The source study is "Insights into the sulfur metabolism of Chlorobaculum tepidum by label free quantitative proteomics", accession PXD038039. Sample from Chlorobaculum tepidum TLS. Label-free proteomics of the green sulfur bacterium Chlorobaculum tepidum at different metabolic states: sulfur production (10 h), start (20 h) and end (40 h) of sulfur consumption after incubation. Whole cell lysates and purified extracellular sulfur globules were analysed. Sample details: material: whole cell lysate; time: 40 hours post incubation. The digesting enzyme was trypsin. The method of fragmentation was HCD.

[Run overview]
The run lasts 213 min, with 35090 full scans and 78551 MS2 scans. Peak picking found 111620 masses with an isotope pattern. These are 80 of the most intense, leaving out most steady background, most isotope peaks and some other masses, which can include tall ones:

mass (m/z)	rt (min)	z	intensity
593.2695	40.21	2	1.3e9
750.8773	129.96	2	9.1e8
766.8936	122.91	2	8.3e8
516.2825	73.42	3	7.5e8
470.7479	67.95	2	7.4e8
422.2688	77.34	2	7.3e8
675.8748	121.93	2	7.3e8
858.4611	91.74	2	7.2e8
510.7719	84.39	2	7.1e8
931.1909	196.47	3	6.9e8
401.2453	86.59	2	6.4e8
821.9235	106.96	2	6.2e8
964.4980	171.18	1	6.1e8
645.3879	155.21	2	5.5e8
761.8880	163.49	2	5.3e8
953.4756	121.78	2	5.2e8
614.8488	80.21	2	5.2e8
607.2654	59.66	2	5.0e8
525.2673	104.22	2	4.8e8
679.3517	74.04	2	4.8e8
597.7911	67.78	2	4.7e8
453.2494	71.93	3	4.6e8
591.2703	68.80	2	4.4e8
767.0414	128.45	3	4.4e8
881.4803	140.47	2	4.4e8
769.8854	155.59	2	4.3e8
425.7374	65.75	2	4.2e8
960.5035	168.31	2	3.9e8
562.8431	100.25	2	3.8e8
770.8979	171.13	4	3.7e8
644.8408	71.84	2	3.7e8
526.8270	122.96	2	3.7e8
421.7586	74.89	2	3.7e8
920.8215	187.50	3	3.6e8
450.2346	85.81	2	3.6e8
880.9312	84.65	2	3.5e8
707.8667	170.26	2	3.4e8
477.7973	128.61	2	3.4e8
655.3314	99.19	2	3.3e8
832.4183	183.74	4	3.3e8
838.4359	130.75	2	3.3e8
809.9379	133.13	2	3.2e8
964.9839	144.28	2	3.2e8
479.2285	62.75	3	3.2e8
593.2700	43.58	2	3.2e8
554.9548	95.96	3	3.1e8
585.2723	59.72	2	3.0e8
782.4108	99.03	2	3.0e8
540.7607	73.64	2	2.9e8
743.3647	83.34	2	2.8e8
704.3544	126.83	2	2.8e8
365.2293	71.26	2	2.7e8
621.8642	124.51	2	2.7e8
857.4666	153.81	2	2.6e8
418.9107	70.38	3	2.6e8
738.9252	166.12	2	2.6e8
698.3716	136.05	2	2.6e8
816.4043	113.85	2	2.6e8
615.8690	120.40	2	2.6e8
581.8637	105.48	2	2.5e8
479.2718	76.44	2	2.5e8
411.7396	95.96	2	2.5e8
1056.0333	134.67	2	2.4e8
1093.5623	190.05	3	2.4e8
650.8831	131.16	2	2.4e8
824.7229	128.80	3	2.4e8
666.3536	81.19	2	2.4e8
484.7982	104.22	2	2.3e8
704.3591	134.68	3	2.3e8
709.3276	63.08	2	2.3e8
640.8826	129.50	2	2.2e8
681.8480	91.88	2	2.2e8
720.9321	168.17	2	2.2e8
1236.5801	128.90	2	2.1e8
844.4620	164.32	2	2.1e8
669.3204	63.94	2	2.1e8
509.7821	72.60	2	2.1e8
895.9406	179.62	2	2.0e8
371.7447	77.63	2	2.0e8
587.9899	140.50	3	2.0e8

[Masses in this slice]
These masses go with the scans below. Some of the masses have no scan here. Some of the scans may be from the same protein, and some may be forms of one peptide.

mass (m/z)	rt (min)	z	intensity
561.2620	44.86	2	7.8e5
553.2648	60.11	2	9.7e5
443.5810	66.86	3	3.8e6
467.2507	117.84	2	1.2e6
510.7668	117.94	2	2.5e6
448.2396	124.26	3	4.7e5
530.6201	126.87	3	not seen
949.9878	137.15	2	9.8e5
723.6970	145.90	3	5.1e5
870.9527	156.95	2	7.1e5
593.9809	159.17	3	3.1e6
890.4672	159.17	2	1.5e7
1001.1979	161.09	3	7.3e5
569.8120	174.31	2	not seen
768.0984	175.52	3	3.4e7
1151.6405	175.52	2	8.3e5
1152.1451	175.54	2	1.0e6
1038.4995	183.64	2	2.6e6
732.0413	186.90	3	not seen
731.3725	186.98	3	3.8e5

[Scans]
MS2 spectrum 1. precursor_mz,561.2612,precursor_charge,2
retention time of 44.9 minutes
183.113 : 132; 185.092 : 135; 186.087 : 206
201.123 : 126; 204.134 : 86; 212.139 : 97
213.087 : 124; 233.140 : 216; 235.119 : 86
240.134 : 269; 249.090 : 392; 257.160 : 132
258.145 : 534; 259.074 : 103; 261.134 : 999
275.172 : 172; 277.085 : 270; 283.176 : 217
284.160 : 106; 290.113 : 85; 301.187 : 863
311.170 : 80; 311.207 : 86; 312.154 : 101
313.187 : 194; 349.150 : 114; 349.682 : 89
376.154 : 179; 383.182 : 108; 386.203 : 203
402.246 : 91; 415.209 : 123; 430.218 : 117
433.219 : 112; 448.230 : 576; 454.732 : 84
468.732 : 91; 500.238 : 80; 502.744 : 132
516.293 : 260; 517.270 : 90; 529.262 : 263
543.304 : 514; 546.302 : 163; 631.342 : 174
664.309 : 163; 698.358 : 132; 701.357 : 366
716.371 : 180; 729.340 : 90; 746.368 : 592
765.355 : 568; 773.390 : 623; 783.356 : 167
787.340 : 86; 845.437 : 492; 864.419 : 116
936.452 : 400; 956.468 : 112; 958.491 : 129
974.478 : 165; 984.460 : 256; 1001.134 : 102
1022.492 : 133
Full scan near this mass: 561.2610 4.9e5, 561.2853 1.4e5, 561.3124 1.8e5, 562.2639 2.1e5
Candidate: M(+15.99)EVDNLEQK, very strong
Assignments:
183.113 : 132 <n/a>; 185.092 : 135 <n/a>; 186.087 : 206 <n/a>
201.123 : 126 <n/a>; 204.134 : 86 <n/a>; 212.139 : 97 <n/a>
213.087 : 124 <b2-CH4SO>; 233.140 : 216 <n/a>; 235.119 : 86 <n/a>
240.134 : 269 <n/a>; 249.090 : 392 <a2>; 257.160 : 132 <y2-H2O>
258.145 : 534 <y2-NH3>; 259.074 : 103 <b2-H2O>; 261.134 : 999 <n/a>
275.172 : 172 <y2>; 277.085 : 270 <b2>; 283.176 : 217 <n/a>
284.160 : 106 <n/a>; 290.113 : 85 <n/a>; 301.187 : 863 <n/a>
311.170 : 80 <n/a>; 311.207 : 86 <n/a>; 312.154 : 101 <b3-CH4SO>
313.187 : 194 <n/a>; 349.150 : 114 <n/a>; 349.682 : 89 <n/a>
376.154 : 179 <b3>; 383.182 : 108 <n/a>; 386.203 : 203 <y3-H2O>
402.246 : 91 <n/a>; 415.209 : 123 <n/a>; 430.218 : 117 <n/a>
433.219 : 112 <n/a>; 448.230 : 576 <n/a>; 454.732 : 84 <n/a>
468.732 : 91 <n/a>; 500.238 : 80 <n/a>; 502.744 : 132 <n/a>
516.293 : 260 <n/a>; 517.270 : 90 <n/a>; 529.262 : 263 <parent-CH4SO(2+)>
543.304 : 514 <n/a>; 546.302 : 163 <n/a>; 631.342 : 174 <y5>
664.309 : 163 <n/a>; 698.358 : 132 <n/a>; 701.357 : 366 <n/a>
716.371 : 180 <n/a>; 729.340 : 90 <y6-NH3>; 746.368 : 592 <y6>
765.355 : 568 <n/a>; 773.390 : 623 <n/a>; 783.356 : 167 <b7-CH4SO>
787.340 : 86 <n/a>; 845.437 : 492 <y7>; 864.419 : 116 <n/a>
936.452 : 400 <n/a>; 956.468 : 112 <y8-H2O>; 958.491 : 129 <n/a>
974.478 : 165 <y8>; 984.460 : 256 <n/a>; 1001.134 : 102 <n/a>
1022.492 : 133 <n/a>

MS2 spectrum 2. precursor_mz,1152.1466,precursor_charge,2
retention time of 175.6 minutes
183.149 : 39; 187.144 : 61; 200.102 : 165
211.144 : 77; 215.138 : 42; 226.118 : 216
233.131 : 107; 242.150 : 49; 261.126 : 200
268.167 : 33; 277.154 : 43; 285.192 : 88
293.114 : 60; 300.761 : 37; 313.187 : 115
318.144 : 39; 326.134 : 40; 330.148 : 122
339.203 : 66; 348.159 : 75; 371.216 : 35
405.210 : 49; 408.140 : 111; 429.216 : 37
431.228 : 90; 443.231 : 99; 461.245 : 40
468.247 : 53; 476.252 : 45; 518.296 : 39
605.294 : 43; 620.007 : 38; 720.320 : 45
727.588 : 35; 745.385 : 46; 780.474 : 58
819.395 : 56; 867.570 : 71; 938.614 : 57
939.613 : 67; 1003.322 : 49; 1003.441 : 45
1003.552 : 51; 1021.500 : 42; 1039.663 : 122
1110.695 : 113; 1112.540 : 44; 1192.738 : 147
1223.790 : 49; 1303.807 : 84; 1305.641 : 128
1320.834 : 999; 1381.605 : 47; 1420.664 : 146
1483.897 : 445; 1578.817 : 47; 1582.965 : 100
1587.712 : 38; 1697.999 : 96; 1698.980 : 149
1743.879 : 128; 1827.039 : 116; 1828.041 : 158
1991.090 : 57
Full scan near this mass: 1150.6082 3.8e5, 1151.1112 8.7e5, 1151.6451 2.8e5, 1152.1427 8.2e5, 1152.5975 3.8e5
Candidate: AGALYEDVYPLATALGRPLLAK as its M+1 isotope, very strong
Assignments:
183.149 : 39 <internal-PL-CO>; 187.144 : 61 <n/a>; 200.102 : 165 <b3>
211.144 : 77 <internal-PL>; 215.138 : 42 <n/a>; 226.118 : 216 <n/a>
233.131 : 107 <n/a>; 242.150 : 49 <internal-GAL>; 261.126 : 200 <n/a>
268.167 : 33 <n/a>; 277.154 : 43 <internal-LY>; 285.192 : 88 <a4>
293.114 : 60 <internal-YE>; 300.761 : 37 <n/a>; 313.187 : 115 <b4>
318.144 : 39 <n/a>; 326.134 : 40 <n/a>; 330.148 : 122 <n/a>
339.203 : 66 <n/a>; 348.159 : 75 <n/a>; 371.216 : 35 <n/a>
405.210 : 49 <internal-GALY>; 408.140 : 111 <internal-YED>; 429.216 : 37 <n/a>
431.228 : 90 <n/a>; 443.231 : 99 <n/a>; 461.245 : 40 <n/a>
468.247 : 53 <n/a>; 476.252 : 45 <b5>; 518.296 : 39 <n/a>
605.294 : 43 <b6>; 620.007 : 38 <n/a>; 720.320 : 45 <b7>
727.588 : 35 <n/a>; 745.385 : 46 <n/a>; 780.474 : 58 <n/a>
819.395 : 56 <b8>; 867.570 : 71 <y8>; 938.614 : 57 <y9>
939.613 : 67 <y9 iso1>; 1003.322 : 49 <n/a>; 1003.441 : 45 <n/a>
1003.552 : 51 <n/a>; 1021.500 : 42 <n/a>; 1039.663 : 122 <y10>
1110.695 : 113 <y11>; 1112.540 : 44 <n/a>; 1192.738 : 147 <n/a>
1223.790 : 49 <y12>; 1303.807 : 84 <y13-NH3>; 1305.641 : 128 <n/a>
1320.834 : 999 <y13>; 1381.605 : 47 <n/a>; 1420.664 : 146 <n/a>
1483.897 : 445 <y14>; 1578.817 : 47 <n/a>; 1582.965 : 100 <y15>
1587.712 : 38 <n/a>; 1697.999 : 96 <y16>; 1698.980 : 149 <n/a>
1743.879 : 128 <n/a>; 1827.039 : 116 <y17>; 1828.041 : 158 <y17 iso1>
1991.090 : 57 <n/a>

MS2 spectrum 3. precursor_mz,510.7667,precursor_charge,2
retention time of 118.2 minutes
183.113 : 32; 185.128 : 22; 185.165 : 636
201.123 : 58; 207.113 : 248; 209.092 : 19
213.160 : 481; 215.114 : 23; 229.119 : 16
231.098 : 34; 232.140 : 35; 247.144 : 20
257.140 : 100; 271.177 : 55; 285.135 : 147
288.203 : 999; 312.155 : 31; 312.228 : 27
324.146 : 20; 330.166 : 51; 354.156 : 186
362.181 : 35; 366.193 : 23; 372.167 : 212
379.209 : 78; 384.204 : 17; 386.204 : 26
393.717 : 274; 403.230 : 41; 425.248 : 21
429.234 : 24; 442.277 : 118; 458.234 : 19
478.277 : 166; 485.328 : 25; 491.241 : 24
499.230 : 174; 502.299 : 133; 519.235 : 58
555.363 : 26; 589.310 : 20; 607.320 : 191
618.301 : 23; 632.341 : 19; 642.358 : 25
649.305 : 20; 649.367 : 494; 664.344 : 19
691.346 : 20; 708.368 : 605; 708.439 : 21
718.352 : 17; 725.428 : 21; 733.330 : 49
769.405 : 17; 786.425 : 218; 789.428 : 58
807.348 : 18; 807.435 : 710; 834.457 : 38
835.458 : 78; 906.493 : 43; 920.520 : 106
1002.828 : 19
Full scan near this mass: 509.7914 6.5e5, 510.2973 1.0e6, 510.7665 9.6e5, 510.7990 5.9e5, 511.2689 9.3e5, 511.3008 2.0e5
Candidate: SFHFVDLR, very strong
Assignments:
183.113 : 32 <n/a>; 185.128 : 22 <n/a>; 185.165 : 636 <n/a>
201.123 : 58 <internal-DL-CO>; 207.113 : 248 <a2>; 209.092 : 19 <n/a>
213.160 : 481 <n/a>; 215.114 : 23 <n/a>; 229.119 : 16 <internal-DL>
231.098 : 34 <n/a>; 232.140 : 35 <n/a>; 247.144 : 20 <internal-FV>
257.140 : 100 <internal-FH-CO>; 271.177 : 55 <y2-NH3>; 285.135 : 147 <internal-FH>
288.203 : 999 <y2>; 312.155 : 31 <n/a>; 312.228 : 27 <n/a>
324.146 : 20 <n/a>; 330.166 : 51 <n/a>; 354.156 : 186 <b3-H2O>
362.181 : 35 <n/a>; 366.193 : 23 <n/a>; 372.167 : 212 <b3>
379.209 : 78 <n/a>; 384.204 : 17 <internal-HFV>; 386.204 : 26 <y3-NH3>
393.717 : 274 <y6(2+)>; 403.230 : 41 <y3>; 425.248 : 21 <n/a>
429.234 : 24 <n/a>; 442.277 : 118 <n/a>; 458.234 : 19 <n/a>
478.277 : 166 <n/a>; 485.328 : 25 <n/a>; 491.241 : 24 <a4>
499.230 : 174 <internal-HFVD>; 502.299 : 133 <y4>; 519.235 : 58 <b4>
555.363 : 26 <n/a>; 589.310 : 20 <n/a>; 607.320 : 191 <n/a>
618.301 : 23 <b5>; 632.341 : 19 <y5-NH3>; 642.358 : 25 <n/a>
649.305 : 20 <n/a>; 649.367 : 494 <y5>; 664.344 : 19 <n/a>
691.346 : 20 <n/a>; 708.368 : 605 <n/a>; 708.439 : 21 <n/a>
718.352 : 17 <n/a>; 725.428 : 21 <n/a>; 733.330 : 49 <b6>
769.405 : 17 <y6-NH3>; 786.425 : 218 <y6>; 789.428 : 58 <n/a>
807.348 : 18 <n/a>; 807.435 : 710 <n/a>; 834.457 : 38 <n/a>
835.458 : 78 <n/a>; 906.493 : 43 <n/a>; 920.520 : 106 <n/a>
1002.828 : 19 <n/a>
Apparently also in the isolation window: VLVTEVFGR/2 at m/z 510.30, with b2 213.160, y2 232.140, b3 312.228, y3 379.209, y4 478.277, y5 607.320, y6 708.368, y7 807.435, y8 920.520

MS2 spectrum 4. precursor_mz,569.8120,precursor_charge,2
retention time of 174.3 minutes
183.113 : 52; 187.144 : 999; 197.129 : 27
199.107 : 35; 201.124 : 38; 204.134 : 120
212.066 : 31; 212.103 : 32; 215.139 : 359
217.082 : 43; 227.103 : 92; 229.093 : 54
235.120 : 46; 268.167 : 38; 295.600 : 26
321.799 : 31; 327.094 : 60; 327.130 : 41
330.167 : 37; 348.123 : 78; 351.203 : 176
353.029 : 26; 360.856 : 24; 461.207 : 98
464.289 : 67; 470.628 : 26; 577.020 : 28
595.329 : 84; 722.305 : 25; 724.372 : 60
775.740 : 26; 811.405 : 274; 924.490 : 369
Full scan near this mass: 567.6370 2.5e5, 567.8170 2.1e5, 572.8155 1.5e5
Candidate: TLLSEMLFGK, very strong
Assignments:
183.113 : 52 <internal-LS-H2O>; 187.144 : 999 <a2>; 197.129 : 27 <b2-H2O>
199.107 : 35 <n/a>; 201.124 : 38 <internal-LS>; 204.134 : 120 <y2>
212.066 : 31 <n/a>; 212.103 : 32 <n/a>; 215.139 : 359 <b2>
217.082 : 43 <internal-SE>; 227.103 : 92 <n/a>; 229.093 : 54 <n/a>
235.120 : 46 <n/a>; 268.167 : 38 <n/a>; 295.600 : 26 <n/a>
321.799 : 31 <n/a>; 327.094 : 60 <n/a>; 327.130 : 41 <n/a>
330.167 : 37 <internal-LSE>; 348.123 : 78 <internal-SEM>; 351.203 : 176 <y3>
353.029 : 26 <n/a>; 360.856 : 24 <n/a>; 461.207 : 98 <internal-LSEM>
464.289 : 67 <y4>; 470.628 : 26 <n/a>; 577.020 : 28 <n/a>
595.329 : 84 <y5>; 722.305 : 25 <n/a>; 724.372 : 60 <y6>
775.740 : 26 <n/a>; 811.405 : 274 <y7>; 924.490 : 369 <y8>

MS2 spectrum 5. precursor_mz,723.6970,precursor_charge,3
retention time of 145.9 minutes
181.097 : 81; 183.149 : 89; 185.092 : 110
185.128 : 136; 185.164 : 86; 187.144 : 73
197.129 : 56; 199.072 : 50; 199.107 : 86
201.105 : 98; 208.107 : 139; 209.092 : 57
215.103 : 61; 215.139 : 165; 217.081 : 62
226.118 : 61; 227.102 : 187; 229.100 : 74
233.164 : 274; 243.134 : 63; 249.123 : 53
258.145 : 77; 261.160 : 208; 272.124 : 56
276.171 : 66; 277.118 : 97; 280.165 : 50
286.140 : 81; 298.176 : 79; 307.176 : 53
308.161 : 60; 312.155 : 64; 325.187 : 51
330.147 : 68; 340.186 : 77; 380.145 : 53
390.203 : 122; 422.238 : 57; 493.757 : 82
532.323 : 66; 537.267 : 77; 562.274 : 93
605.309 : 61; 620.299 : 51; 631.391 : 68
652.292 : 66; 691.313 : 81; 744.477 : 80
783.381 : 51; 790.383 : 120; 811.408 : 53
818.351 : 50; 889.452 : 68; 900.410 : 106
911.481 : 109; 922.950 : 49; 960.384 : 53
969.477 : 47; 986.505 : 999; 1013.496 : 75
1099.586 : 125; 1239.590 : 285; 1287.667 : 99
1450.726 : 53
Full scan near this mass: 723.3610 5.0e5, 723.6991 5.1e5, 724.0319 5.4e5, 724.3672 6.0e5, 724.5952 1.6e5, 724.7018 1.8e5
Candidate: IFEISEYSTLPVVEYHSR, very strong
Assignments:
181.097 : 81 <n/a>; 183.149 : 89 <n/a>; 185.092 : 110 <n/a>
185.128 : 136 <n/a>; 185.164 : 86 <n/a>; 187.144 : 73 <n/a>
197.129 : 56 <n/a>; 199.072 : 50 <n/a>; 199.107 : 86 <n/a>
201.105 : 98 <n/a>; 208.107 : 139 <n/a>; 209.092 : 57 <n/a>
215.103 : 61 <n/a>; 215.139 : 165 <n/a>; 217.081 : 62 <n/a>
226.118 : 61 <n/a>; 227.102 : 187 <n/a>; 229.100 : 74 <n/a>
233.164 : 274 <a2>; 243.134 : 63 <n/a>; 249.123 : 53 <n/a>
258.145 : 77 <n/a>; 261.160 : 208 <b2>; 272.124 : 56 <n/a>
276.171 : 66 <n/a>; 277.118 : 97 <n/a>; 280.165 : 50 <n/a>
286.140 : 81 <n/a>; 298.176 : 79 <n/a>; 307.176 : 53 <n/a>
308.161 : 60 <n/a>; 312.155 : 64 <n/a>; 325.187 : 51 <n/a>
330.147 : 68 <n/a>; 340.186 : 77 <n/a>; 380.145 : 53 <internal-SEY>
390.203 : 122 <b3>; 422.238 : 57 <n/a>; 493.757 : 82 <y8(2+)>
532.323 : 66 <n/a>; 537.267 : 77 <n/a>; 562.274 : 93 <y4>
605.309 : 61 <n/a>; 620.299 : 51 <n/a>; 631.391 : 68 <n/a>
652.292 : 66 <n/a>; 691.313 : 81 <y5>; 744.477 : 80 <n/a>
783.381 : 51 <n/a>; 790.383 : 120 <y6>; 811.408 : 53 <n/a>
818.351 : 50 <n/a>; 889.452 : 68 <y7>; 900.410 : 106 <n/a>
911.481 : 109 <n/a>; 922.950 : 49 <n/a>; 960.384 : 53 <n/a>
969.477 : 47 <y8-NH3>; 986.505 : 999 <y8>; 1013.496 : 75 <n/a>
1099.586 : 125 <y9>; 1239.590 : 285 <n/a>; 1287.667 : 99 <y11>
1450.726 : 53 <y12>
Apparently also in the isolation window: QPVPMTFKPEITFDDFQK/3 at m/z 723.36, with b2 226.118, b3 325.187, b4 422.238, y4 537.267, y5 652.292, y7 900.410, y8 1013.496, y10 1239.590

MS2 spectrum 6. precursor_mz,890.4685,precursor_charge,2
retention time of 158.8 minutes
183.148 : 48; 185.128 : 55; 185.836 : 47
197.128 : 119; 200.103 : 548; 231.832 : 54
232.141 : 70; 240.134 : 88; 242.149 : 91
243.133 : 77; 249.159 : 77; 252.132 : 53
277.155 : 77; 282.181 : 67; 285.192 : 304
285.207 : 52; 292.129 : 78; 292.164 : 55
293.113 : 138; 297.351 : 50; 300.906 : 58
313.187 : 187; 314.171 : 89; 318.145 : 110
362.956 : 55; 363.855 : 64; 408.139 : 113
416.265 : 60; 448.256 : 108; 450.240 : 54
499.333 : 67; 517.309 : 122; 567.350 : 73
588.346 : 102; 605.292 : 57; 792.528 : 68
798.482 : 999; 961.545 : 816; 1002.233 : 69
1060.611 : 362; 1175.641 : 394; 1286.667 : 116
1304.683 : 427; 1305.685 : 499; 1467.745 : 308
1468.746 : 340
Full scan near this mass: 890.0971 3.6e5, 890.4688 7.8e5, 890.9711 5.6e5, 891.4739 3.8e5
Candidate: AGALYEDVYPLATALGR, very strong
Assignments:
183.148 : 48 <n/a>; 185.128 : 55 <internal-AL>; 185.836 : 47 <n/a>
197.128 : 119 <n/a>; 200.103 : 548 <b3>; 231.832 : 54 <n/a>
232.141 : 70 <y2>; 240.134 : 88 <n/a>; 242.149 : 91 <internal-GAL>
243.133 : 77 <n/a>; 249.159 : 77 <internal-LY-CO>; 252.132 : 53 <n/a>
277.155 : 77 <internal-LY>; 282.181 : 67 <internal-PLA>; 285.192 : 304 <a4>
285.207 : 52 <n/a>; 292.129 : 78 <n/a>; 292.164 : 55 <n/a>
293.113 : 138 <internal-YE>; 297.351 : 50 <n/a>; 300.906 : 58 <n/a>
313.187 : 187 <b4>; 314.171 : 89 <n/a>; 318.145 : 110 <n/a>
362.956 : 55 <n/a>; 363.855 : 64 <n/a>; 408.139 : 113 <internal-YED>
416.265 : 60 <y4>; 448.256 : 108 <n/a>; 450.240 : 54 <n/a>
499.333 : 67 <n/a>; 517.309 : 122 <y5>; 567.350 : 73 <internal-PLATAL>
588.346 : 102 <y6>; 605.292 : 57 <b6>; 792.528 : 68 <n/a>
798.482 : 999 <y8>; 961.545 : 816 <y9>; 1002.233 : 69 <n/a>
1060.611 : 362 <y10>; 1175.641 : 394 <y11>; 1286.667 : 116 <y12-H2O>
1304.683 : 427 <y12>; 1305.685 : 499 <y12 iso1>; 1467.745 : 308 <y13>
1468.746 : 340 <y13 iso1>

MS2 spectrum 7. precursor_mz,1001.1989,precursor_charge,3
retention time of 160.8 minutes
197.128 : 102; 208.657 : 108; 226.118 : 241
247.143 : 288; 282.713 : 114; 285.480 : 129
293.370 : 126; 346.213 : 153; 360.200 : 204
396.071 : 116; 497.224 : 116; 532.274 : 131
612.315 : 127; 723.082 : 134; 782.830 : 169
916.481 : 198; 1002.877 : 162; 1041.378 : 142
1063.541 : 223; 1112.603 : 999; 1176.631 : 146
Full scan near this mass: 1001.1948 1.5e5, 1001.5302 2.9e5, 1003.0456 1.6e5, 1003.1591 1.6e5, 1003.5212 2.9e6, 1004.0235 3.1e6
Candidate: none found

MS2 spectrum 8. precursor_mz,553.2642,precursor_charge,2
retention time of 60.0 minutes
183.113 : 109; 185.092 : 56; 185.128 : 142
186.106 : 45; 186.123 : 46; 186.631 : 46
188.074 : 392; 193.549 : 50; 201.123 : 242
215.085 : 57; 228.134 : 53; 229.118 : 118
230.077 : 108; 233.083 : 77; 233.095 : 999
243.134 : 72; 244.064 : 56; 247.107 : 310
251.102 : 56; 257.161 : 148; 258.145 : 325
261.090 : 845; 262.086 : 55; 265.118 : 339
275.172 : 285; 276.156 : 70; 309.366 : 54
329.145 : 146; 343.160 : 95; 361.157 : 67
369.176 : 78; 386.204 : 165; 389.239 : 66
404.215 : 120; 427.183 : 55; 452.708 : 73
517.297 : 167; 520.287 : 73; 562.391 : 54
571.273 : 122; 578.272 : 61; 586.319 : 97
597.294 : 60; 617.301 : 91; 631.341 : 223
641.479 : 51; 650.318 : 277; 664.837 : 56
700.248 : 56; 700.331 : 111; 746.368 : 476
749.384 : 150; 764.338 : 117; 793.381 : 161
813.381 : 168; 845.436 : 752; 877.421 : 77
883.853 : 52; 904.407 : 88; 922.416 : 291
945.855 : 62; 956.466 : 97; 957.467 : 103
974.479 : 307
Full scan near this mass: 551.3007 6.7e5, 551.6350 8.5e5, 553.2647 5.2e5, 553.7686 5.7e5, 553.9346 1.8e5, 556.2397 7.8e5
Compared with scan 1, this peptide measures about 15.99 Da lighter. Shared peaks include scan 1's y2, y5, y6, y7 and y8. Moved by the same mass: scan 1's b2 to 261.090.
Candidate: MEVDNLEQK, very strong
Assignments:
183.113 : 109 <n/a>; 185.092 : 56 <n/a>; 185.128 : 142 <n/a>
186.106 : 45 <n/a>; 186.123 : 46 <n/a>; 186.631 : 46 <n/a>
188.074 : 392 <n/a>; 193.549 : 50 <n/a>; 201.123 : 242 <internal-EV-CO>
215.085 : 57 <n/a>; 228.134 : 53 <internal-NL>; 229.118 : 118 <internal-EV>
230.077 : 108 <internal-DN>; 233.083 : 77 <n/a>; 233.095 : 999 <a2>
243.134 : 72 <internal-LE>; 244.064 : 56 <n/a>; 247.107 : 310 <n/a>
251.102 : 56 <n/a>; 257.161 : 148 <y2-H2O>; 258.145 : 325 <y2-NH3>
261.090 : 845 <b2>; 262.086 : 55 <n/a>; 265.118 : 339 <n/a>
275.172 : 285 <y2>; 276.156 : 70 <n/a>; 309.366 : 54 <n/a>
329.145 : 146 <internal-VDN>; 343.160 : 95 <internal-DNL>; 361.157 : 67 <n/a>
369.176 : 78 <n/a>; 386.204 : 165 <y3-H2O>; 389.239 : 66 <n/a>
404.215 : 120 <y3>; 427.183 : 55 <n/a>; 452.708 : 73 <n/a>
517.297 : 167 <y4>; 520.287 : 73 <n/a>; 562.391 : 54 <n/a>
571.273 : 122 <n/a>; 578.272 : 61 <n/a>; 586.319 : 97 <n/a>
597.294 : 60 <n/a>; 617.301 : 91 <n/a>; 631.341 : 223 <y5>
641.479 : 51 <n/a>; 650.318 : 277 <n/a>; 664.837 : 56 <n/a>
700.248 : 56 <n/a>; 700.331 : 111 <n/a>; 746.368 : 476 <y6>
749.384 : 150 <n/a>; 764.338 : 117 <n/a>; 793.381 : 161 <n/a>
813.381 : 168 <n/a>; 845.436 : 752 <y7>; 877.421 : 77 <n/a>
883.853 : 52 <n/a>; 904.407 : 88 <n/a>; 922.416 : 291 <n/a>
945.855 : 62 <n/a>; 956.466 : 97 <y8-H2O>; 957.467 : 103 <y8-H2O iso1>
974.479 : 307 <y8>

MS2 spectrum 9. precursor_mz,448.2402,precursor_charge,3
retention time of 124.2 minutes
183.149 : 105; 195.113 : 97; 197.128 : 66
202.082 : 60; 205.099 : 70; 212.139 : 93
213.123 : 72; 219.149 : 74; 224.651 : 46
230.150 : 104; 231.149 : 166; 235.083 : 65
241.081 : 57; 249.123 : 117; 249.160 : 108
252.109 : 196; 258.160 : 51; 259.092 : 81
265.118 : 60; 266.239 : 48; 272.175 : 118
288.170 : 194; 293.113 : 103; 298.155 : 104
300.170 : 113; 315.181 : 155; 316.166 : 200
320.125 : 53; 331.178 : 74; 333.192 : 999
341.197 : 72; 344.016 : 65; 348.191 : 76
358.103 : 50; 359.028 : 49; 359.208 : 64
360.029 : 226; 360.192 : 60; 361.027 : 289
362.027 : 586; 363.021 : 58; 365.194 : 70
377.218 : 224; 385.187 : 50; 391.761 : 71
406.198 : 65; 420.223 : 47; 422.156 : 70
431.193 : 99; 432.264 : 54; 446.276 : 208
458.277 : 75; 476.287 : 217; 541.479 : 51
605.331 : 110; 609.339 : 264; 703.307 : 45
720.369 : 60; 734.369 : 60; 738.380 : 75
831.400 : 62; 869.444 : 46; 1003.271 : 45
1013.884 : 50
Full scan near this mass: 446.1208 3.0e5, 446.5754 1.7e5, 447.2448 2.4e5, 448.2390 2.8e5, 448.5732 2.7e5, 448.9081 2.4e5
Candidate: KTFVEEYIWK, very strong
Assignments:
183.149 : 105 <n/a>; 195.113 : 97 <n/a>; 197.128 : 66 <n/a>
202.082 : 60 <n/a>; 205.099 : 70 <n/a>; 212.139 : 93 <b2-H2O>
213.123 : 72 <b2-NH3>; 219.149 : 74 <n/a>; 224.651 : 46 <n/a>
230.150 : 104 <b2>; 231.149 : 166 <n/a>; 235.083 : 65 <n/a>
241.081 : 57 <n/a>; 249.123 : 117 <n/a>; 249.160 : 108 <n/a>
252.109 : 196 <n/a>; 258.160 : 51 <n/a>; 259.092 : 81 <n/a>
265.118 : 60 <n/a>; 266.239 : 48 <n/a>; 272.175 : 118 <n/a>
288.170 : 194 <n/a>; 293.113 : 103 <n/a>; 298.155 : 104 <n/a>
300.170 : 113 <n/a>; 315.181 : 155 <y2-H2O>; 316.166 : 200 <y2-NH3>
320.125 : 53 <n/a>; 331.178 : 74 <n/a>; 333.192 : 999 <y2>
341.197 : 72 <n/a>; 344.016 : 65 <n/a>; 348.191 : 76 <internal-TFV>
358.103 : 50 <n/a>; 359.028 : 49 <n/a>; 359.208 : 64 <b3-H2O>
360.029 : 226 <n/a>; 360.192 : 60 <b3-NH3>; 361.027 : 289 <n/a>
362.027 : 586 <n/a>; 363.021 : 58 <n/a>; 365.194 : 70 <n/a>
377.218 : 224 <b3>; 385.187 : 50 <n/a>; 391.761 : 71 <n/a>
406.198 : 65 <internal-EYI>; 420.223 : 47 <n/a>; 422.156 : 70 <internal-EEY>
431.193 : 99 <n/a>; 432.264 : 54 <n/a>; 446.276 : 208 <y3>
458.277 : 75 <b4-H2O>; 476.287 : 217 <b4>; 541.479 : 51 <n/a>
605.331 : 110 <b5>; 609.339 : 264 <y4>; 703.307 : 45 <n/a>
720.369 : 60 <y5-H2O>; 734.369 : 60 <b6>; 738.380 : 75 <y5>
831.400 : 62 <n/a>; 869.444 : 46 <n/a>; 1003.271 : 45 <n/a>
1013.884 : 50 <n/a>

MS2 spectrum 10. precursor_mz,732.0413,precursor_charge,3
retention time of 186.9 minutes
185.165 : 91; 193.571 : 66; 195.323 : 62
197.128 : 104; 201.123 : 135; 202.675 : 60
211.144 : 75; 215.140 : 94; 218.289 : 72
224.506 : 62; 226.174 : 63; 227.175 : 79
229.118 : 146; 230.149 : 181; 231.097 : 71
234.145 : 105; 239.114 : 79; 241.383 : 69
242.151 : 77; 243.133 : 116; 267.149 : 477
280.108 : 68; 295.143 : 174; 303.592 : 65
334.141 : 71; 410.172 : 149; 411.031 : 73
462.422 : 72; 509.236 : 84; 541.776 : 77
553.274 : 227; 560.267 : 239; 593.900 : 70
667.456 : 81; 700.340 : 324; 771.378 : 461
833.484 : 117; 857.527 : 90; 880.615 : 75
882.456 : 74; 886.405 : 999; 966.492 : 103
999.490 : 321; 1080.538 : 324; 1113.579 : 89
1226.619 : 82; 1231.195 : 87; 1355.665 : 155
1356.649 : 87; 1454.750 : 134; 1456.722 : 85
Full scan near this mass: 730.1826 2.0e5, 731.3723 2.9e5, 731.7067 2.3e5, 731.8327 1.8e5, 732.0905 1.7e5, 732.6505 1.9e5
Candidate: FFDVTKVENIIDAFYNTR as its M+2 isotope, very strong
Assignments:
185.165 : 91 <n/a>; 193.571 : 66 <n/a>; 195.323 : 62 <n/a>
197.128 : 104 <n/a>; 201.123 : 135 <internal-VT>; 202.675 : 60 <n/a>
211.144 : 75 <n/a>; 215.140 : 94 <n/a>; 218.289 : 72 <n/a>
224.506 : 62 <n/a>; 226.174 : 63 <n/a>; 227.175 : 79 <internal-II>
229.118 : 146 <internal-VE>; 230.149 : 181 <internal-TK>; 231.097 : 71 <n/a>
234.145 : 105 <n/a>; 239.114 : 79 <n/a>; 241.383 : 69 <n/a>
242.151 : 77 <n/a>; 243.133 : 116 <n/a>; 267.149 : 477 <a2>
280.108 : 68 <n/a>; 295.143 : 174 <b2>; 303.592 : 65 <n/a>
334.141 : 71 <internal-DAF>; 410.172 : 149 <b3>; 411.031 : 73 <n/a>
462.422 : 72 <n/a>; 509.236 : 84 <b4>; 541.776 : 77 <n/a>
553.274 : 227 <y4>; 560.267 : 239 <n/a>; 593.900 : 70 <n/a>
667.456 : 81 <n/a>; 700.340 : 324 <y5>; 771.378 : 461 <y6>
833.484 : 117 <n/a>; 857.527 : 90 <n/a>; 880.615 : 75 <n/a>
882.456 : 74 <n/a>; 886.405 : 999 <y7>; 966.492 : 103 <b8>
999.490 : 321 <y8>; 1080.538 : 324 <b9>; 1113.579 : 89 <n/a>
1226.619 : 82 <y10>; 1231.195 : 87 <n/a>; 1355.665 : 155 <y11>
1356.649 : 87 <n/a>; 1454.750 : 134 <n/a>; 1456.722 : 85 <n/a>

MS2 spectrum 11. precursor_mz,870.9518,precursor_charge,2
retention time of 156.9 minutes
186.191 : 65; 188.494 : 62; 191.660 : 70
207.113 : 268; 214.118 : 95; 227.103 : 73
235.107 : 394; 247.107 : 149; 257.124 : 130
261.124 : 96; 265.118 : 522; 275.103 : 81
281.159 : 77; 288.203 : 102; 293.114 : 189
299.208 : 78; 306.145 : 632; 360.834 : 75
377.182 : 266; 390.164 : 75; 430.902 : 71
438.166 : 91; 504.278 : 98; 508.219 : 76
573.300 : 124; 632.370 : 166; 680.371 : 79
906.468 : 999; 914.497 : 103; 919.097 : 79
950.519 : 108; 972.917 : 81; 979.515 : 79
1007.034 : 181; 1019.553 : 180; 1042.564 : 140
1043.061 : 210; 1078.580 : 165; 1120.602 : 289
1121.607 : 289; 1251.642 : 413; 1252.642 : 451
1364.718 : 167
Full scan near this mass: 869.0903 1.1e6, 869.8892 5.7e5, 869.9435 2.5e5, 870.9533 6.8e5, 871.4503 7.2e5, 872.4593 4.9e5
Candidate: YAAAIMTLPEYAASLR, very strong
Assignments:
186.191 : 65 <n/a>; 188.494 : 62 <n/a>; 191.660 : 70 <n/a>
207.113 : 268 <a2>; 214.118 : 95 <internal-AAA>; 227.103 : 73 <internal-PE>
235.107 : 394 <b2>; 247.107 : 149 <n/a>; 257.124 : 130 <n/a>
261.124 : 96 <n/a>; 265.118 : 522 <internal-EY-CO>; 275.103 : 81 <internal-EY-H2O>
281.159 : 77 <n/a>; 288.203 : 102 <y2>; 293.114 : 189 <internal-EY>
299.208 : 78 <n/a>; 306.145 : 632 <b3>; 360.834 : 75 <n/a>
377.182 : 266 <b4>; 390.164 : 75 <internal-PEY>; 430.902 : 71 <n/a>
438.166 : 91 <n/a>; 504.278 : 98 <n/a>; 508.219 : 76 <n/a>
573.300 : 124 <n/a>; 632.370 : 166 <n/a>; 680.371 : 79 <y6>
906.468 : 999 <y8>; 914.497 : 103 <n/a>; 919.097 : 79 <n/a>
950.519 : 108 <n/a>; 972.917 : 81 <n/a>; 979.515 : 79 <n/a>
1007.034 : 181 <n/a>; 1019.553 : 180 <y9>; 1042.564 : 140 <n/a>
1043.061 : 210 <n/a>; 1078.580 : 165 <n/a>; 1120.602 : 289 <y10>
1121.607 : 289 <y10 iso1>; 1251.642 : 413 <y11>; 1252.642 : 451 <y11 iso1>
1364.718 : 167 <y12>

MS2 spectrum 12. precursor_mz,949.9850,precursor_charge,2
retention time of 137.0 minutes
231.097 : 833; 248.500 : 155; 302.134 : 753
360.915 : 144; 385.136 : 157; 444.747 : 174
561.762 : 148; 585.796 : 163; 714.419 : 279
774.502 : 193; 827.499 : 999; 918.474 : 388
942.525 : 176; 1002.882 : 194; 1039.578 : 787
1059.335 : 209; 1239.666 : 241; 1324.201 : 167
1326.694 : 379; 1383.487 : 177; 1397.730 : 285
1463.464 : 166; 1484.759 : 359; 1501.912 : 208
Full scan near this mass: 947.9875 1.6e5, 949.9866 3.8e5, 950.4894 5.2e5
Candidate: TEALSASAEPDLPTLLDR, very strong
Assignments:
231.097 : 833 <b2>; 248.500 : 155 <n/a>; 302.134 : 753 <b3>
360.915 : 144 <n/a>; 385.136 : 157 <n/a>; 444.747 : 174 <n/a>
561.762 : 148 <n/a>; 585.796 : 163 <n/a>; 714.419 : 279 <y6>
774.502 : 193 <n/a>; 827.499 : 999 <y7>; 918.474 : 388 <n/a>
942.525 : 176 <y8>; 1002.882 : 194 <n/a>; 1039.578 : 787 <y9>
1059.335 : 209 <n/a>; 1239.666 : 241 <y11>; 1324.201 : 167 <n/a>
1326.694 : 379 <y12>; 1383.487 : 177 <n/a>; 1397.730 : 285 <y13>
1463.464 : 166 <n/a>; 1484.759 : 359 <y14>; 1501.912 : 208 <n/a>

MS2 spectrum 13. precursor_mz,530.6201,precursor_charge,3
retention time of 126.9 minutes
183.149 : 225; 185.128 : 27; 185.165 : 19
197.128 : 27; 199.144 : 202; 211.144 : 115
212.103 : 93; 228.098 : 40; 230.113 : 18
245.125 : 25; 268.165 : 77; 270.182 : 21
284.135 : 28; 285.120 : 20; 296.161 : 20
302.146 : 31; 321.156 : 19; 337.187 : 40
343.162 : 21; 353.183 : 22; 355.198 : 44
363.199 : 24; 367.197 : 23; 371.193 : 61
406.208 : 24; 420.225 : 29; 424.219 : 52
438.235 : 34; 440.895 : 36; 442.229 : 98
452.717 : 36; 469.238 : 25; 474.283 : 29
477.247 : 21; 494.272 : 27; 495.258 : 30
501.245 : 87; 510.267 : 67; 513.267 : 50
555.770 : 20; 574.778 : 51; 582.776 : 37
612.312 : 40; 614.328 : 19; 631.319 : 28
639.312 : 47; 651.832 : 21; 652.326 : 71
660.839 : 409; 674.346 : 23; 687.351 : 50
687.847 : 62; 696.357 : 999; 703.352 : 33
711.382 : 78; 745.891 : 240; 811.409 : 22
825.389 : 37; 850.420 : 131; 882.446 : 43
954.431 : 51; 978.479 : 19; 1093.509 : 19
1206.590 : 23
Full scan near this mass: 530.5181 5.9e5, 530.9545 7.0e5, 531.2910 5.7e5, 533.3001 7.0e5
Candidate: VVAPLREWEFTSR, very strong
Assignments:
183.149 : 225 <internal-PL-CO>; 185.128 : 27 <n/a>; 185.165 : 19 <n/a>
197.128 : 27 <n/a>; 199.144 : 202 <b2>; 211.144 : 115 <internal-PL>
212.103 : 93 <n/a>; 228.098 : 40 <n/a>; 230.113 : 18 <n/a>
245.125 : 25 <y2-NH3>; 268.165 : 77 <internal-VAP>; 270.182 : 21 <b3>
284.135 : 28 <n/a>; 285.120 : 20 <n/a>; 296.161 : 20 <n/a>
302.146 : 31 <n/a>; 321.156 : 19 <n/a>; 337.187 : 40 <n/a>
343.162 : 21 <n/a>; 353.183 : 22 <n/a>; 355.198 : 44 <n/a>
363.199 : 24 <y3>; 367.197 : 23 <n/a>; 371.193 : 61 <n/a>
406.208 : 24 <n/a>; 420.225 : 29 <n/a>; 424.219 : 52 <n/a>
438.235 : 34 <n/a>; 440.895 : 36 <y10(3+)>; 442.229 : 98 <n/a>
452.717 : 36 <n/a>; 469.238 : 25 <n/a>; 474.283 : 29 <n/a>
477.247 : 21 <n/a>; 494.272 : 27 <n/a>; 495.258 : 30 <n/a>
501.245 : 87 <n/a>; 510.267 : 67 <y4>; 513.267 : 50 <n/a>
555.770 : 20 <y8(2+)>; 574.778 : 51 <n/a>; 582.776 : 37 <n/a>
612.312 : 40 <y9(2+)>; 614.328 : 19 <b10(2+)>; 631.319 : 28 <n/a>
639.312 : 47 <y5>; 651.832 : 21 <y10-H2O(2+)>; 652.326 : 71 <y10-NH3(2+)>
660.839 : 409 <y10(2+)>; 674.346 : 23 <n/a>; 687.351 : 50 <y11-H2O(2+)>
687.847 : 62 <y11-NH3(2+)>; 696.357 : 999 <y11(2+)>; 703.352 : 33 <n/a>
711.382 : 78 <n/a>; 745.891 : 240 <y12(2+)>; 811.409 : 22 <internal-PLREWE>
825.389 : 37 <y6>; 850.420 : 131 <n/a>; 882.446 : 43 <n/a>
954.431 : 51 <y7>; 978.479 : 19 <n/a>; 1093.509 : 19 <y8-NH3>
1206.590 : 23 <y9-NH3>

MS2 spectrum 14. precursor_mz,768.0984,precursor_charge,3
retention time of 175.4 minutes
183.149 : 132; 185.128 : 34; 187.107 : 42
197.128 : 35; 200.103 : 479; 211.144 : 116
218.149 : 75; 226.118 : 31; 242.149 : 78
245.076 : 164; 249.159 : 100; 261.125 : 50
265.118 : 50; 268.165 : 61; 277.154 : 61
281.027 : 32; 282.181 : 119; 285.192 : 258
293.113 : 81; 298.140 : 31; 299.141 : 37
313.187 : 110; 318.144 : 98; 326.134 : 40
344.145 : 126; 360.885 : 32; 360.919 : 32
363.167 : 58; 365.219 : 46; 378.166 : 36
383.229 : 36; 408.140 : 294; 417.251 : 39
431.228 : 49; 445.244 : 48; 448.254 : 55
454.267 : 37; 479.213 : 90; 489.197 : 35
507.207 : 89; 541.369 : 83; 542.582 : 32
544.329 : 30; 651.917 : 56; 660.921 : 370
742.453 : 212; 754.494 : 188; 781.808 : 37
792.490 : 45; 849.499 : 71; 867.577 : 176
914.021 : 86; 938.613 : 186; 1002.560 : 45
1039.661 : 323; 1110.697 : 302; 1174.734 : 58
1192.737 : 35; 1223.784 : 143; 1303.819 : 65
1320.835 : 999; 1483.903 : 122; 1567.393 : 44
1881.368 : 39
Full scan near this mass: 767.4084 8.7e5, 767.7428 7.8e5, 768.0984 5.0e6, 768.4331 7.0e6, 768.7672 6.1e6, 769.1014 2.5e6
Relative to scan 6, this peptide measures about 522.35 Da heavier. Shared peaks include scan 6's b3 and b4. Moved by the same mass: scan 6's y2 to 754.494 (y7 here), y4 to 938.613 (y9 here), y5 to 1039.661 (y10 here), y6 to 1110.697 (y11 here), y8 to 1320.835 (y13 here).
Candidate: AGALYEDVYPLATALGRPLLAK, very strong
Assignments:
183.149 : 132 <internal-PL-CO>; 185.128 : 34 <internal-AL>; 187.107 : 42 <n/a>
197.128 : 35 <n/a>; 200.103 : 479 <b3>; 211.144 : 116 <internal-PL>
218.149 : 75 <y2>; 226.118 : 31 <n/a>; 242.149 : 78 <internal-GAL>
245.076 : 164 <internal-ED>; 249.159 : 100 <internal-LY-CO>; 261.125 : 50 <internal-YP>
265.118 : 50 <internal-YE-CO>; 268.165 : 61 <n/a>; 277.154 : 61 <internal-LY>
281.027 : 32 <n/a>; 282.181 : 119 <internal-PLA>; 285.192 : 258 <a4>
293.113 : 81 <internal-YE>; 298.140 : 31 <n/a>; 299.141 : 37 <n/a>
313.187 : 110 <b4>; 318.144 : 98 <n/a>; 326.134 : 40 <internal-EDV-H2O>
344.145 : 126 <internal-EDV>; 360.885 : 32 <n/a>; 360.919 : 32 <n/a>
363.167 : 58 <n/a>; 365.219 : 46 <n/a>; 378.166 : 36 <internal-DVY>
383.229 : 36 <internal-PLAT>; 408.140 : 294 <internal-YED>; 417.251 : 39 <n/a>
431.228 : 49 <n/a>; 445.244 : 48 <internal-YPLA>; 448.254 : 55 <n/a>
454.267 : 37 <internal-PLATA>; 479.213 : 90 <n/a>; 489.197 : 35 <n/a>
507.207 : 89 <internal-YEDV>; 541.369 : 83 <y5>; 542.582 : 32 <n/a>
544.329 : 30 <n/a>; 651.917 : 56 <y13-H2O(2+)>; 660.921 : 370 <y13(2+)>
742.453 : 212 <y14(2+)>; 754.494 : 188 <y7>; 781.808 : 37 <n/a>
792.490 : 45 <n/a>; 849.499 : 71 <y16(2+)>; 867.577 : 176 <y8>
914.021 : 86 <y17(2+)>; 938.613 : 186 <y9>; 1002.560 : 45 <n/a>
1039.661 : 323 <y10>; 1110.697 : 302 <y11>; 1174.734 : 58 <n/a>
1192.737 : 35 <n/a>; 1223.784 : 143 <y12>; 1303.819 : 65 <y13-NH3>
1320.835 : 999 <y13>; 1483.903 : 122 <y14>; 1567.393 : 44 <n/a>
1881.368 : 39 <n/a>

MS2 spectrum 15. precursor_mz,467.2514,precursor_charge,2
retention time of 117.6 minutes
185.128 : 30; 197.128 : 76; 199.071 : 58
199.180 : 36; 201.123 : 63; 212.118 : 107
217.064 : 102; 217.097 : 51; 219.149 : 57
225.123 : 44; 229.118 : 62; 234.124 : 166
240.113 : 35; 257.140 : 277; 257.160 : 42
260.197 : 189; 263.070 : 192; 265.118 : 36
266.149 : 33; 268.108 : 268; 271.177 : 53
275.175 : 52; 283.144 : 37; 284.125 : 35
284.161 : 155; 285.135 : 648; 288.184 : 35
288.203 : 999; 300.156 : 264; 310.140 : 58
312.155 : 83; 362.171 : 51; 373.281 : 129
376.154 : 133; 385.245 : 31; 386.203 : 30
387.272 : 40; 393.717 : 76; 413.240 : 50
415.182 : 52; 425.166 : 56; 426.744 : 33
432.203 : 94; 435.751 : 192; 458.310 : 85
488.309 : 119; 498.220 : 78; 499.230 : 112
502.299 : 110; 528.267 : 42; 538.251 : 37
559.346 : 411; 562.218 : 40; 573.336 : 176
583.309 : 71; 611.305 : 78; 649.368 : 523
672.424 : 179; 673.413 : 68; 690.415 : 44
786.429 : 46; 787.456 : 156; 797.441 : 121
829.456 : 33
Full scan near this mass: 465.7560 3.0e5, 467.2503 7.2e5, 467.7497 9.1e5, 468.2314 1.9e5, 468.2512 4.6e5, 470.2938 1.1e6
Relative to scan 3, the neutral mass is about 87.03 Da lighter. Shared peaks include scan 3's y2, y4, y5, y6 and y6(2+). Moved by the same mass: scan 3's b3 to 285.135 (b2 here), b4 to 432.203 (b3 here).
Candidate: FHFVDLR, strong
Assignments:
185.128 : 30 <n/a>; 197.128 : 76 <n/a>; 199.071 : 58 <n/a>
199.180 : 36 <n/a>; 201.123 : 63 <n/a>; 212.118 : 107 <n/a>
217.064 : 102 <n/a>; 217.097 : 51 <n/a>; 219.149 : 57 <n/a>
225.123 : 44 <n/a>; 229.118 : 62 <n/a>; 234.124 : 166 <n/a>
240.113 : 35 <n/a>; 257.140 : 277 <a2>; 257.160 : 42 <n/a>
260.197 : 189 <n/a>; 263.070 : 192 <n/a>; 265.118 : 36 <n/a>
266.149 : 33 <n/a>; 268.108 : 268 <n/a>; 271.177 : 53 <y2-NH3>
275.175 : 52 <n/a>; 283.144 : 37 <n/a>; 284.125 : 35 <n/a>
284.161 : 155 <n/a>; 285.135 : 648 <b2>; 288.184 : 35 <n/a>
288.203 : 999 <y2>; 300.156 : 264 <n/a>; 310.140 : 58 <n/a>
312.155 : 83 <n/a>; 362.171 : 51 <internal-FVD>; 373.281 : 129 <n/a>
376.154 : 133 <n/a>; 385.245 : 31 <n/a>; 386.203 : 30 <y3-NH3>
387.272 : 40 <n/a>; 393.717 : 76 <y6(2+)>; 413.240 : 50 <n/a>
415.182 : 52 <n/a>; 425.166 : 56 <n/a>; 426.744 : 33 <n/a>
432.203 : 94 <b3>; 435.751 : 192 <n/a>; 458.310 : 85 <n/a>
488.309 : 119 <n/a>; 498.220 : 78 <n/a>; 499.230 : 112 <internal-HFVD>
502.299 : 110 <y4>; 528.267 : 42 <n/a>; 538.251 : 37 <n/a>
559.346 : 411 <n/a>; 562.218 : 40 <n/a>; 573.336 : 176 <n/a>
583.309 : 71 <n/a>; 611.305 : 78 <n/a>; 649.368 : 523 <y5>
672.424 : 179 <n/a>; 673.413 : 68 <n/a>; 690.415 : 44 <n/a>
786.429 : 46 <y6>; 787.456 : 156 <n/a>; 797.441 : 121 <n/a>
829.456 : 33 <n/a>

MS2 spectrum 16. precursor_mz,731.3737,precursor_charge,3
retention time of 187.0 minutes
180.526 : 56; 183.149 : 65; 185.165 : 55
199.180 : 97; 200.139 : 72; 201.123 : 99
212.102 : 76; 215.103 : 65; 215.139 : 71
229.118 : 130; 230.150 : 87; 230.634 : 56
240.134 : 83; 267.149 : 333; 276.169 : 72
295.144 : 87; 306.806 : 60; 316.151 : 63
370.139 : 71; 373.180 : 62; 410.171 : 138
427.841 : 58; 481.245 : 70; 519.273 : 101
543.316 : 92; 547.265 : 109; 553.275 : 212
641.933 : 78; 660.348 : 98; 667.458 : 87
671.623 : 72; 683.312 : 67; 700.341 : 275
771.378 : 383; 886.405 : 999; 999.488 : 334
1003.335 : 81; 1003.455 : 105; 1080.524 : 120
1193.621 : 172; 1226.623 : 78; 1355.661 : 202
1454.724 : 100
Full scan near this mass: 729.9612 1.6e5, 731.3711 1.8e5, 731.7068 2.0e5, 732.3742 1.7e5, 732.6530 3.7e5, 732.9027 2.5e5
Candidate: FFDVTKVENIIDAFYNTR, very strong
Assignments:
180.526 : 56 <n/a>; 183.149 : 65 <n/a>; 185.165 : 55 <n/a>
199.180 : 97 <n/a>; 200.139 : 72 <n/a>; 201.123 : 99 <internal-VT>
212.102 : 76 <n/a>; 215.103 : 65 <internal-DV>; 215.139 : 71 <n/a>
229.118 : 130 <internal-VE>; 230.150 : 87 <internal-TK>; 230.634 : 56 <n/a>
240.134 : 83 <n/a>; 267.149 : 333 <a2>; 276.169 : 72 <y2>
295.144 : 87 <b2>; 306.806 : 60 <n/a>; 316.151 : 63 <internal-DVT>
370.139 : 71 <n/a>; 373.180 : 62 <y3-NH3>; 410.171 : 138 <b3>
427.841 : 58 <n/a>; 481.245 : 70 <n/a>; 519.273 : 101 <n/a>
543.316 : 92 <n/a>; 547.265 : 109 <n/a>; 553.275 : 212 <y4>
641.933 : 78 <n/a>; 660.348 : 98 <n/a>; 667.458 : 87 <n/a>
671.623 : 72 <n/a>; 683.312 : 67 <y5-NH3>; 700.341 : 275 <y5>
771.378 : 383 <y6>; 886.405 : 999 <y7>; 999.488 : 334 <y8>
1003.335 : 81 <n/a>; 1003.455 : 105 <n/a>; 1080.524 : 120 <n/a>
1193.621 : 172 <b10>; 1226.623 : 78 <y10>; 1355.661 : 202 <y11>
1454.724 : 100 <y12>

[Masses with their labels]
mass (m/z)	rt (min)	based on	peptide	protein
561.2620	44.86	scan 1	M(+15.99)EVDNLEQK	argG
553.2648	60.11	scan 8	MEVDNLEQK	argG
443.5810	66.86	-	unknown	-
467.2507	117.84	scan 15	FHFVDLR	argG
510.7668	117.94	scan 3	SFHFVDLR	argG
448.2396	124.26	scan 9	KTFVEEYIWK	argG
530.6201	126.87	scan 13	VVAPLREWEFTSR	argG
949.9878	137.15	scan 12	TEALSASAEPDLPTLLDR	Phosphate-binding protein, putative (Q8KDE6)
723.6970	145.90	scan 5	IFEISEYSTLPVVEYHSR	Chloride channel, putative (Q8KCM3)
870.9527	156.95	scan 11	YAAAIMTLPEYAASLR	Phosphate-binding protein, putative (Q8KDE6)
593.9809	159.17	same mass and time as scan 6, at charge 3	AGALYEDVYPLATALGR	argG
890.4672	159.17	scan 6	AGALYEDVYPLATALGR	argG
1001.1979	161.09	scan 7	unknown	-
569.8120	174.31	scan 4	TLLSEMLFGK	Phosphate-binding protein, putative (Q8KDE6)
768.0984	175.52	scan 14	AGALYEDVYPLATALGRPLLAK	argG
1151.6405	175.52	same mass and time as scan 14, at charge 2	AGALYEDVYPLATALGRPLLAK	argG
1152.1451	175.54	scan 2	AGALYEDVYPLATALGRPLLAK as its M+1 isotope	argG
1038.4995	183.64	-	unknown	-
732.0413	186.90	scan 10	FFDVTKVENIIDAFYNTR as its M+2 isotope	Chloride channel, putative (Q8KCM3)
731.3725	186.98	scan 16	FFDVTKVENIIDAFYNTR	Chloride channel, putative (Q8KCM3)

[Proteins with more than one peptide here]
- Scans 1, 2, 3, 6, 8, 9, 13, 14 and 15: 7 peptides of Argininosuccinate synthase (argG, Q8KDE0). These scans cover residues 43-51, 59-76, 80-101 and 142-154 of its 401 residues.
- Scans 4, 11 and 12: 3 peptides of Phosphate-binding protein, putative (CT1106, Q8KDE6). These scans cover residues 181-208 and 214-229 of its 312 residues.
- Scans 5, 10 and 16: 2 peptides of Chloride channel, putative (CT1391, Q8KCM3). These scans cover residues 501-518 and 577-594 of its 629 residues.